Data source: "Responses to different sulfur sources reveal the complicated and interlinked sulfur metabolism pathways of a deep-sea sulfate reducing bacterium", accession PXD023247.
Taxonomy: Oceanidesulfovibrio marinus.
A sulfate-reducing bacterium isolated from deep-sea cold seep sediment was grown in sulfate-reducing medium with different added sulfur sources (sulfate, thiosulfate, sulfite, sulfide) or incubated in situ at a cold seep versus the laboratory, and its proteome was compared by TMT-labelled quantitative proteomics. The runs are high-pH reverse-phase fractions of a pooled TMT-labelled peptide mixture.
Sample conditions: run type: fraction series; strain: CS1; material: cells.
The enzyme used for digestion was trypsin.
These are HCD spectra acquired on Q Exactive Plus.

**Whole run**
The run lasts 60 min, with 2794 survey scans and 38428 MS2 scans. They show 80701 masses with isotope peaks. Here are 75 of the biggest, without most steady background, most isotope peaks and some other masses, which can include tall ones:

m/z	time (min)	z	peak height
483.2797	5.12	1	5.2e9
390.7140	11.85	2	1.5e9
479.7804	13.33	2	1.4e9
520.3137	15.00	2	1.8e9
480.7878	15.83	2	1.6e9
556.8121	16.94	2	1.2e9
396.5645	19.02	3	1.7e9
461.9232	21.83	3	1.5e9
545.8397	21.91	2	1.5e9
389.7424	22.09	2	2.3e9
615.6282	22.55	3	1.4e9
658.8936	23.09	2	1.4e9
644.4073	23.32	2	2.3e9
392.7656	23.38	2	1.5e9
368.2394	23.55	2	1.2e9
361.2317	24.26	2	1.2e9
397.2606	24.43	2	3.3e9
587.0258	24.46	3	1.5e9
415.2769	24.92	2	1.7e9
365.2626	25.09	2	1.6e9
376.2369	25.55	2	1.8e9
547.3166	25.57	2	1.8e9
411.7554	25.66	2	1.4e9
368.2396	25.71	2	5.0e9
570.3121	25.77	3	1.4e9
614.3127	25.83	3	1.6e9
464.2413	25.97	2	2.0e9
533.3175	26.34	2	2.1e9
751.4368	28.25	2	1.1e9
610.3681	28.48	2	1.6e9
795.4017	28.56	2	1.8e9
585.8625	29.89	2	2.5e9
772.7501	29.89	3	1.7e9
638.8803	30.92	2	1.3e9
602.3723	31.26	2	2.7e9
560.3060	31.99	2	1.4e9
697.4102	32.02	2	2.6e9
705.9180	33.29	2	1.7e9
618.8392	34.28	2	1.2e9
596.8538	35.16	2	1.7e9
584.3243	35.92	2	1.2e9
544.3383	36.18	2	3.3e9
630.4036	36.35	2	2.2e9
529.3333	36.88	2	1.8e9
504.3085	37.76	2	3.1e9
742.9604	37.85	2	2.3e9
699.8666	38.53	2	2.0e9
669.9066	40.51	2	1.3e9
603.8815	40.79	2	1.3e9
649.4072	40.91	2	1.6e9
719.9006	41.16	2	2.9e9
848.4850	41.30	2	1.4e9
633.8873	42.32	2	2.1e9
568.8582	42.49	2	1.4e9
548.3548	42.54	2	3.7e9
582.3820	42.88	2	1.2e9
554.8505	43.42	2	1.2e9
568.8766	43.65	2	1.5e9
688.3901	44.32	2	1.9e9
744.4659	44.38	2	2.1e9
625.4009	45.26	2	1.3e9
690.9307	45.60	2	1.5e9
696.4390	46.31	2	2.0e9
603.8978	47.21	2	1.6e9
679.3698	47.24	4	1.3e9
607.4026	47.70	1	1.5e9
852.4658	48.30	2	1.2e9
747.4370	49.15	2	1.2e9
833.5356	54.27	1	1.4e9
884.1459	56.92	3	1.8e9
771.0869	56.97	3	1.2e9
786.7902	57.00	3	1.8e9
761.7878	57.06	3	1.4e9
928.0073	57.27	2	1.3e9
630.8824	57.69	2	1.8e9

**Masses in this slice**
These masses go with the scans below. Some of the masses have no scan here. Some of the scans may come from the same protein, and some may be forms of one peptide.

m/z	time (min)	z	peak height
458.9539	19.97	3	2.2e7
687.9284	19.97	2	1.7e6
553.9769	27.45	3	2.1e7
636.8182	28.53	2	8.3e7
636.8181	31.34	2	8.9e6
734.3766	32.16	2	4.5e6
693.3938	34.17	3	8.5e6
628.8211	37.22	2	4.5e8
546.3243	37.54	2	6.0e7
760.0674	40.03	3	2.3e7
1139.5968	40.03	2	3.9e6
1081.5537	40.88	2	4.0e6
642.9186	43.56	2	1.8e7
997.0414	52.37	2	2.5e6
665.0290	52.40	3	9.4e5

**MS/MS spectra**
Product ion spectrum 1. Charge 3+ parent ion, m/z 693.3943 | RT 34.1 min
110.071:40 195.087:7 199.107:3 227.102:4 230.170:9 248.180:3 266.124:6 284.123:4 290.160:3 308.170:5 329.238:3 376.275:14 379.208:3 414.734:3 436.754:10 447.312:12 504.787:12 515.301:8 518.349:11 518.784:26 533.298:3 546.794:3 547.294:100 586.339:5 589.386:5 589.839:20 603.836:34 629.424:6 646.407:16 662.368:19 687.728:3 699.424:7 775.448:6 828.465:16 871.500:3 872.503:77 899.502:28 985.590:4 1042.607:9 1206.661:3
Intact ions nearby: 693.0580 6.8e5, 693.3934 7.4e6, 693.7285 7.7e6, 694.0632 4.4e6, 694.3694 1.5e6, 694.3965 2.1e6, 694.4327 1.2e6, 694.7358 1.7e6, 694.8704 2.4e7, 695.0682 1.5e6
Putative peptide: [+229.1629]-VADALEAHGLPEGAAAK[+229.1629] (firm)
Matched peaks:
y1 376.275
y2 447.312
y3 518.349
y4 589.386
y5 646.407
y6 775.448
y7 872.503
y7(2+) 436.754
y8 985.590
y9 1042.607
b1 329.238
b3 515.301
b4 586.339
b5 699.424
b6 828.465
b7 899.502
b8(2+) 518.784
b9(2+) 547.294
b10 1206.661
b10(2+) 603.836
internal HG 195.087
internal PE-CO 199.107
internal PE 227.102
internal AHG 266.124
internal PEG 284.123
internal HGL 308.170
internal AHGL 379.208
immonium H 110.071
cleaved tag 230.170

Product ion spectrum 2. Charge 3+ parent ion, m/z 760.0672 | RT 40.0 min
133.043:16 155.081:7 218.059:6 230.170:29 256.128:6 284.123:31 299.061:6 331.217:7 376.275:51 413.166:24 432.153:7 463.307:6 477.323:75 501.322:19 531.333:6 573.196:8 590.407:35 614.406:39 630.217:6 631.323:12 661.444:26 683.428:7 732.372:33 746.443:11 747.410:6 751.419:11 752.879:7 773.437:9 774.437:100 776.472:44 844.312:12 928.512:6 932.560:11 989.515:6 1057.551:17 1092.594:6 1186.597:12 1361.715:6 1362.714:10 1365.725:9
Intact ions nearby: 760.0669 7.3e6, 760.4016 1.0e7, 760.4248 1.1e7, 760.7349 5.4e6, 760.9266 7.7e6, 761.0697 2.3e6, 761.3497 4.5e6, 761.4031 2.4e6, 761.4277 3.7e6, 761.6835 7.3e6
Putative peptide: [+229.1629]-ATVLC[+57.0215]PGEEC[+57.0215]GVDALTK[+229.1629] (firm)
Matched peaks:
y1 376.275
y2 477.323
y3 590.407
y4 661.444
y5 776.472
y7 932.560
y8 1092.594
y12(2+) 752.879
b3 501.322
b4 614.406
b5 774.437
b7 928.512
b8 1057.551
b9 1186.597
a5 746.443
internal PG 155.081
internal C[+57.0215]G 218.059
internal PGE 284.123
internal PGEE 413.166
internal C[+57.0215]GVD 432.153
internal PGEEC[+57.0215] 573.196
internal PGEEC[+57.0215]G 630.217
immonium C(cam) 133.043
cleaved tag 230.170

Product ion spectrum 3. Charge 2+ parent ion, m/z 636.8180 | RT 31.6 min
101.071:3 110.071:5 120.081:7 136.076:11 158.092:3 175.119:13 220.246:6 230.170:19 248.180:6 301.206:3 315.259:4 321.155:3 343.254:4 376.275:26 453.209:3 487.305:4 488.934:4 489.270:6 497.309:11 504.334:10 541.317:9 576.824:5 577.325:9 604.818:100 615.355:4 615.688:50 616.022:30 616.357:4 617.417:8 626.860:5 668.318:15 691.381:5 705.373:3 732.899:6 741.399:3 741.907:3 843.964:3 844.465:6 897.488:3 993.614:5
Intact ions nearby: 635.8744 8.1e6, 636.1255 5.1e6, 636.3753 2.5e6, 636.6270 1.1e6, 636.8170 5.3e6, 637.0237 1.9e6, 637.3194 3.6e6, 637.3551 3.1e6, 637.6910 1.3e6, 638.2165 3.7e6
Putative peptide: [+229.1629]-LM[+15.9949]DIGC[+57.0215]YR (good)
Matched peaks:
y1 175.119
y5 668.318
b1 343.254
y1-NH3 158.092
y2-NH3 321.155
b3-CH4SO 541.317
a1 315.259
a3 577.325
precursor-CH4SO(2+) 604.818
immonium Y 136.076
cleaved tag 230.170

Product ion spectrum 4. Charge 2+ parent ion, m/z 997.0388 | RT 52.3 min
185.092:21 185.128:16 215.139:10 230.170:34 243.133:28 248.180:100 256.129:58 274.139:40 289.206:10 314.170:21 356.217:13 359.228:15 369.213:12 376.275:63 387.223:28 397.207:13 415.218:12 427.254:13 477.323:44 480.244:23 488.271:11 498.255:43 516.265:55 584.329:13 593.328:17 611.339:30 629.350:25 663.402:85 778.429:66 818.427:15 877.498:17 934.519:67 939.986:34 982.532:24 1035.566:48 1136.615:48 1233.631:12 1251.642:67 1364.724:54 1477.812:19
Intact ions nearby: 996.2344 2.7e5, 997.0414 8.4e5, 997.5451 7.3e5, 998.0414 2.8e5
Putative peptide: TTALEILDTTGVDWTK[+229.1629] (firm)
Matched peaks:
y1 376.275
y2 477.323
y3 663.402
y4 778.429
y5 877.498
y6 934.519
y7 1035.566
y8 1136.615
y9 1251.642
y10 1364.724
y11 1477.812
b3 274.139
b4 387.223
b5 516.265
b6 629.350
y9-H2O 1233.631
b2-H2O 185.092
b3-H2O 256.129
b4-H2O 369.213
b5-H2O 498.255
b6-H2O 611.339
a4 359.228
a5 488.271
internal AL 185.128
internal LE-CO 215.139
internal LE 243.133
internal ALE 314.170
internal LEI 356.217
internal TALE 415.218
internal ALEI 427.254
cleaved tag 230.170

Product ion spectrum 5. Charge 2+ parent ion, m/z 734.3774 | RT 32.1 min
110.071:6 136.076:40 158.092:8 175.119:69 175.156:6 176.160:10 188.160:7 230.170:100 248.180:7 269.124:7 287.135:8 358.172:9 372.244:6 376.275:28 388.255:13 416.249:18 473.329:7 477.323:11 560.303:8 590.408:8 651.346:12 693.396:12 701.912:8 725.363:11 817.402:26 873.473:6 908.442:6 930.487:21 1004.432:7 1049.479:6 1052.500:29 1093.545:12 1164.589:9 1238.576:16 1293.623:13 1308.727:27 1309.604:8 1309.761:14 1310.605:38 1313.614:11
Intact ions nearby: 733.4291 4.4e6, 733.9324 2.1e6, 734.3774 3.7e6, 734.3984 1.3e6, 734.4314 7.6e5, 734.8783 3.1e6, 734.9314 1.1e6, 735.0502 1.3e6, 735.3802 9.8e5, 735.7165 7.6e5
Putative peptide: [+229.1629]-WGSAGELYAER (firm)
Matched peaks:
y1 175.119
y5 651.346
y8 908.442
y10 1052.500
b1 416.249
b3 560.303
b6 817.402
b7 930.487
b8 1093.545
b9 1164.589
b10 1293.623
y1-NH3 158.092
y2-NH3 287.135
y3-NH3 358.172
a1 388.255
precursor-H2O(2+) 725.363
immonium Y 136.076
cleaved tag 230.170

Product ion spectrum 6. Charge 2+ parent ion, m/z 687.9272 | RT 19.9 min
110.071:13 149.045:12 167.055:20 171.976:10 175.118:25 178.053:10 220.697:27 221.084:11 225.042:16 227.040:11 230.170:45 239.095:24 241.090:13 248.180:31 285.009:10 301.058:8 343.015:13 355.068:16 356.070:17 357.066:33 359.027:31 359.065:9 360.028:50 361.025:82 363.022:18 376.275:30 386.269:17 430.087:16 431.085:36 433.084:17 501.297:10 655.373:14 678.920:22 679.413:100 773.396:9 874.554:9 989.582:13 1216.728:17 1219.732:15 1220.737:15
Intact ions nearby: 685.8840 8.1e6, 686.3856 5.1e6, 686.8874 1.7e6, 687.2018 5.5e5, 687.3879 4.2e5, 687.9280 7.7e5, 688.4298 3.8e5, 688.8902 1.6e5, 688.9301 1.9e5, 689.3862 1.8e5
Putative peptide: [+229.1629]-RDISANIK[+229.1629] (good)
Matched peaks:
y1 376.275
y6 874.554
y7 989.582
b1 386.269
b2 501.297
precursor-H2O(2+) 678.920
precursor-NH3(2+) 679.413
cleaved tag 230.170

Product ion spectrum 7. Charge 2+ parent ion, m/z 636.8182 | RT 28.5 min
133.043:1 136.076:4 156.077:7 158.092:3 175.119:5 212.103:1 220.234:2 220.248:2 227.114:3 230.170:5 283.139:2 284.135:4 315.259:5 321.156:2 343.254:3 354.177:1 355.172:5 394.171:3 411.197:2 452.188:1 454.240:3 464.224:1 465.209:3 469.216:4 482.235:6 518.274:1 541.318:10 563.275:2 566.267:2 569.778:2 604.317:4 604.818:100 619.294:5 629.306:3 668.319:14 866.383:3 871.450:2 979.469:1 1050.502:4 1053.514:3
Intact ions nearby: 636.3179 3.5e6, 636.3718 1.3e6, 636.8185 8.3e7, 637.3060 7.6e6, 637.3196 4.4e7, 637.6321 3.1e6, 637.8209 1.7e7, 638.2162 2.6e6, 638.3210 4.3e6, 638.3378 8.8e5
Same precursor as scan 3, but 3 min earlier. Shared peaks include scan 3's b1, y1 and y5.
Putative peptide: [+229.1629]-LM[+15.9949]DIGC[+57.0215]YR (good)
Matched peaks:
y1 175.119
y5 668.319
b1 343.254
y1-NH3 158.092
y2-NH3 321.156
y7-CH4SO 866.383
b3-CH4SO 541.318
b6-CH4SO 871.450
a1 315.259
precursor-CH4SO(2+) 604.818
immonium C(cam) 133.043
immonium Y 136.076
cleaved tag 230.170

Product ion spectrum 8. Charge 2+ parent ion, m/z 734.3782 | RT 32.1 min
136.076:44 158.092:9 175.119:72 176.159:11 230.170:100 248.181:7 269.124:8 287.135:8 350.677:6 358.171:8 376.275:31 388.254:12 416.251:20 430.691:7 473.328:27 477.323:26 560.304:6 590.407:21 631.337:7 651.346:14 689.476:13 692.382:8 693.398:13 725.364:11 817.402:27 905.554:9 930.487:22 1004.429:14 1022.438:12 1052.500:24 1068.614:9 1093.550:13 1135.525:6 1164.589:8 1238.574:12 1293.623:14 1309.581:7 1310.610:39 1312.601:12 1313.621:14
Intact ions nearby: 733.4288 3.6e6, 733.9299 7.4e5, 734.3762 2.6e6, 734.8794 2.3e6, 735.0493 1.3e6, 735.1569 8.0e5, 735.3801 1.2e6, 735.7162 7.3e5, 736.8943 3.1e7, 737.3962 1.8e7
Same precursor as scan 5 and at about the same time. Shared peaks include scan 5's b6, b7, b8, b9, b10, y1, y5 and y10.
Putative peptide: [+229.1629]-WGSAGELYAER (firm)
Matched peaks:
y1 175.119
y5 651.346
y10 1052.500
b1 416.251
b3 560.304
b4 631.337
b6 817.402
b7 930.487
b8 1093.550
b9 1164.589
b10 1293.623
y1-NH3 158.092
y2-NH3 287.135
y3-NH3 358.171
a1 388.254
precursor-H2O(2+) 725.364
immonium Y 136.076
cleaved tag 230.170

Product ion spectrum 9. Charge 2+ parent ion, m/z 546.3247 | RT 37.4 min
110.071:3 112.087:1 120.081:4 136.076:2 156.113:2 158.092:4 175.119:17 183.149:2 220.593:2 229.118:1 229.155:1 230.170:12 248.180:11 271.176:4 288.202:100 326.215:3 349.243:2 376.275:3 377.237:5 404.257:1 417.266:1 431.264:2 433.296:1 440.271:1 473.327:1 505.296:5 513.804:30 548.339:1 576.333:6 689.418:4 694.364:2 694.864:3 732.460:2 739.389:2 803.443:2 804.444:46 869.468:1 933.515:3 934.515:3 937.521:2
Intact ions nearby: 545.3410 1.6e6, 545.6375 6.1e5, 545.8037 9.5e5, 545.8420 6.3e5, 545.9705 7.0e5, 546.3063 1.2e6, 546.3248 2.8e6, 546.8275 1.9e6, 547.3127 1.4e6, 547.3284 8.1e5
Putative peptide: [+229.1629]-FQALDIR (firm)
Matched peaks:
y1 175.119
y2 288.202
b1 377.237
b2 505.296
b3 576.333
b4 689.418
b5 804.444
y1-NH3 158.092
y2-NH3 271.176
a1 349.243
a3 548.339
internal LD 229.118
immonium R-NH3 112.087
immonium F 120.081
cleaved tag 230.170

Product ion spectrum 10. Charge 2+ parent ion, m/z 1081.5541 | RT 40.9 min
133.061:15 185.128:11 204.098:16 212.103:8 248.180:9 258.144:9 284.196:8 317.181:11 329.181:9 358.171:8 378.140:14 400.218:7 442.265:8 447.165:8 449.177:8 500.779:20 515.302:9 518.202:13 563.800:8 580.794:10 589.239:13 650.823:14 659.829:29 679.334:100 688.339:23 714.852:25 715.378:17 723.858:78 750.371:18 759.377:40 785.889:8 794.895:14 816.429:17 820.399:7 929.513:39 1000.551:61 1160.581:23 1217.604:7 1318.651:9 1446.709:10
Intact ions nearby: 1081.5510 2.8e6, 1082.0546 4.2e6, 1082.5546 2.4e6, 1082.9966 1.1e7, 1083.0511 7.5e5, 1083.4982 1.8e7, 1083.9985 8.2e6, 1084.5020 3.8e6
Putative peptide: none found

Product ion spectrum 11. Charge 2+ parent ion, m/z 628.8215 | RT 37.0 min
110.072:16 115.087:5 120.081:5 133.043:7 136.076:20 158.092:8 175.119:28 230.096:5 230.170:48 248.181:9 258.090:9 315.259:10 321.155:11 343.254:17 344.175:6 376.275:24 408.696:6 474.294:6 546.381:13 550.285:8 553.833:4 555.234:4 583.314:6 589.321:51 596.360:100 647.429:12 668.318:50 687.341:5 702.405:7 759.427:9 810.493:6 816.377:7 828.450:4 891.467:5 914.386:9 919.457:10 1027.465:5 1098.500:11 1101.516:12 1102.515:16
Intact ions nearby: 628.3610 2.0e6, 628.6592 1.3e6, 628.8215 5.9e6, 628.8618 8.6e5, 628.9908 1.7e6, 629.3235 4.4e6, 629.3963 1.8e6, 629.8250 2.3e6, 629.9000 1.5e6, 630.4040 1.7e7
Relative to scan 3, the neutral mass is about 15.99 Da lighter. The peaks in common include that scan's b1, y1 and y5.
Putative peptide: [+229.1629]-LMDIGC[+57.0215]YR (firm)
Matched peaks:
y1 175.119
y4 555.234
y5 668.318
y7 914.386
b1 343.254
b2 474.294
b3 589.321
b4 702.405
b5 759.427
b6 919.457
y1-NH3 158.092
y2-NH3 321.155
a1 315.259
a6 891.467
immonium C(cam) 133.043
immonium Y 136.076
cleaved tag 230.170

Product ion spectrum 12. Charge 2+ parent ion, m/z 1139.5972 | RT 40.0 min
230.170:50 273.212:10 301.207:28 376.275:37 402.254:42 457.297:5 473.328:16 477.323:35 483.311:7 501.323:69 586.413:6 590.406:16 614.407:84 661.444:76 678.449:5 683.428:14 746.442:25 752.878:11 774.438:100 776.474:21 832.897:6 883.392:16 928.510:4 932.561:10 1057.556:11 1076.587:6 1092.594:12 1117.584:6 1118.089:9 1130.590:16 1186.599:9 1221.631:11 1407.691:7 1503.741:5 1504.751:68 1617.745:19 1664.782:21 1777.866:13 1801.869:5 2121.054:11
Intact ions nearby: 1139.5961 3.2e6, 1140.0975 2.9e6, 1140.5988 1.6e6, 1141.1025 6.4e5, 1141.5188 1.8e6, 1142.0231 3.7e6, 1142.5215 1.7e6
Same neutral mass as scan 2, at another charge and at about the same time. Shared peaks include that scan's y1, y2, y3, y4, y5, y7, y8 and y12(2+).
Putative peptide: [+229.1629]-ATVLC[+57.0215]PGEEC[+57.0215]GVDALTK[+229.1629] (firm)
Matched peaks:
y1 376.275
y2 477.323
y3 590.406
y4 661.444
y5 776.474
y7 932.561
y8 1092.594
y9 1221.631
y11 1407.691
y12 1504.751
y12(2+) 752.878
y13 1664.782
y13(2+) 832.897
y14 1777.866
b1 301.207
b2 402.254
b3 501.323
b4 614.407
b5 774.438
b7 928.510
b8 1057.556
b9 1186.599
b13 1617.745
b15 1801.869
b3-H2O 483.311
a1 273.212
a3 473.328
a4 586.413
a5 746.442
precursor-H2O(2+) 1130.590
cleaved tag 230.170

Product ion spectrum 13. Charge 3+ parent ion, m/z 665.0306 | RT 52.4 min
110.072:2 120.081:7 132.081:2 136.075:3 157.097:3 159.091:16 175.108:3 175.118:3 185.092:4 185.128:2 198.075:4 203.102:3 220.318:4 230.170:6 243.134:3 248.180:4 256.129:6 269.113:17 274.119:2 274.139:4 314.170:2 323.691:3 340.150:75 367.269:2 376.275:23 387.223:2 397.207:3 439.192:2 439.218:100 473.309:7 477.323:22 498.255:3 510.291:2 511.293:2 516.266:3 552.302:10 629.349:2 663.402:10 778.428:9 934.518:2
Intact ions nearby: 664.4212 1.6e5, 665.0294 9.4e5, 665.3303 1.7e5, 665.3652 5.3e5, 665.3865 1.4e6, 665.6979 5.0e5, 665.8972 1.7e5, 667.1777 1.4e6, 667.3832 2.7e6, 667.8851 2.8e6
The same neutral mass as scan 4, at another charge and at about the same time. Recurring here: that scan's b4, b5, b6, y1, y2, y3, y4 and y6.
Putative peptide: TTALEILDTTGVDWTK[+229.1629] (firm)
Matched peaks:
y1 376.275
y2 477.323
y3 663.402
y4 778.428
y6 934.518
b2 203.102
b3 274.139
b4 387.223
b5 516.266
b6 629.349
y3-NH3(2+) 323.691
b2-H2O 185.092
b3-H2O 256.129
b5-H2O 498.255
a2 175.108
internal ALE 314.170
immonium W 159.091
cleaved tag 230.170

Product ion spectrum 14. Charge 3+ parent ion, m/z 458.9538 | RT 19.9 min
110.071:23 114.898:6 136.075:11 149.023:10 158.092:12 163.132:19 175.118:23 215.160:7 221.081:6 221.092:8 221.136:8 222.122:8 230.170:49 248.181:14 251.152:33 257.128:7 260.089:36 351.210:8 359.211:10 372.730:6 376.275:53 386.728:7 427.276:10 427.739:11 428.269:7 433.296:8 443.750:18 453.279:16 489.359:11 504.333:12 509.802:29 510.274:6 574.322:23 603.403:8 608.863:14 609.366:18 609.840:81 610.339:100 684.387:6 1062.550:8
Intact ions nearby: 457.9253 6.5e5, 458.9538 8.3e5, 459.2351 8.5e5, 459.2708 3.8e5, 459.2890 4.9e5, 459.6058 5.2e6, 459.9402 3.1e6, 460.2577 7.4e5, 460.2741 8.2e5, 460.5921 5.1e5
Putative peptide: [+229.1629]-RDISANIK[+229.1629] (firm)
Matched peaks:
y1 376.275
y2 489.359
y3 603.403
b2(2+) 251.152
b4(2+) 351.210
b5(2+) 386.728
b6(2+) 443.750
b4-NH3 684.387
precursor-NH3(3+) 453.279
cleaved tag 230.170

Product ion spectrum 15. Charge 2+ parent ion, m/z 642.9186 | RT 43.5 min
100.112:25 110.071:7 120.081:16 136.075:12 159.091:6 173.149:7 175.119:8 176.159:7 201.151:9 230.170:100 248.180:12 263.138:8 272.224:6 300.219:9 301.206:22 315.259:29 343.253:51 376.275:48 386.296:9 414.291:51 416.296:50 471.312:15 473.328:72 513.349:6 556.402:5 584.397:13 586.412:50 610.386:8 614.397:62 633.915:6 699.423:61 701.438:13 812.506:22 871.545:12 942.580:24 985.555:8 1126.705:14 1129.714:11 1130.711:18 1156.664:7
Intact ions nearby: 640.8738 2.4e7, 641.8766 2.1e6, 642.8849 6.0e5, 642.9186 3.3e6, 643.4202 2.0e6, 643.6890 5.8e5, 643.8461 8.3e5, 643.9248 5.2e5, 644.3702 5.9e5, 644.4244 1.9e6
Putative peptide: [+229.1629]-IAGIDLPK[+229.1629] (firm)
Matched peaks:
y1 376.275
y2 473.328
y3 586.412
y4 701.438
y6 871.545
y7 942.580
b1 343.253
b2 414.291
b3 471.312
b4 584.397
b5 699.423
b6 812.506
a1 315.259
a2 386.296
a4 556.402
precursor-H2O(2+) 633.915
cleaved tag 230.170

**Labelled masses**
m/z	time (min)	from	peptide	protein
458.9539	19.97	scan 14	[+229.1629]-RDISANIK[+229.1629]	rpsM
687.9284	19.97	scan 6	[+229.1629]-RDISANIK[+229.1629]	rpsM
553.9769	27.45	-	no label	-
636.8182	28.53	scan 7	[+229.1629]-LM[+15.9949]DIGC[+57.0215]YR	rpsM
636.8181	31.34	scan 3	[+229.1629]-LM[+15.9949]DIGC[+57.0215]YR	rpsM
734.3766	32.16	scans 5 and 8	[+229.1629]-WGSAGELYAER	Spermidine synthase (A0ABX6NGE9)
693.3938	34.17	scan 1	[+229.1629]-VADALEAHGLPEGAAAK[+229.1629]	Spermidine synthase (A0ABX6NGE9)
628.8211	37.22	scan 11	[+229.1629]-LMDIGC[+57.0215]YR	rpsM
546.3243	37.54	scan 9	[+229.1629]-FQALDIR	Trk system potassium uptake protein TrkA (A0ABX6NCG1)
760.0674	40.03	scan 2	[+229.1629]-ATVLC[+57.0215]PGEEC[+57.0215]GVDALTK[+229.1629]	Trk system potassium uptake protein TrkA (A0ABX6NCG1)
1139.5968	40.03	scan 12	[+229.1629]-ATVLC[+57.0215]PGEEC[+57.0215]GVDALTK[+229.1629]	Trk system potassium uptake protein TrkA (A0ABX6NCG1)
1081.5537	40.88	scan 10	no label	-
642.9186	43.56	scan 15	[+229.1629]-IAGIDLPK[+229.1629]	rpsM
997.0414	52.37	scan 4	TTALEILDTTGVDWTK[+229.1629]	rpsM
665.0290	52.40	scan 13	TTALEILDTTGVDWTK[+229.1629]	rpsM

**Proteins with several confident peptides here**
- Scans 1, 5 and 8: 2 peptides of Spermidine synthase (E8L03_12515, A0ABX6NGE9). These scans cover residues 453-469 and 570-580 of its 833 residues.
- Scans 2, 9 and 12: 2 peptides of Trk system potassium uptake protein TrkA (E8L03_00210, A0ABX6NCG1). These scans cover residues 126-132 and 277-293 of its 490 residues.
- Scans 3, 4, 6, 7, 11, 13, 14 and 15: 4 peptides of Small ribosomal subunit protein uS13 (rpsM, A0A6P1ZCU5). These scans cover residues 4-11, 28-43, 72-79 and 81-88 of its 123 residues.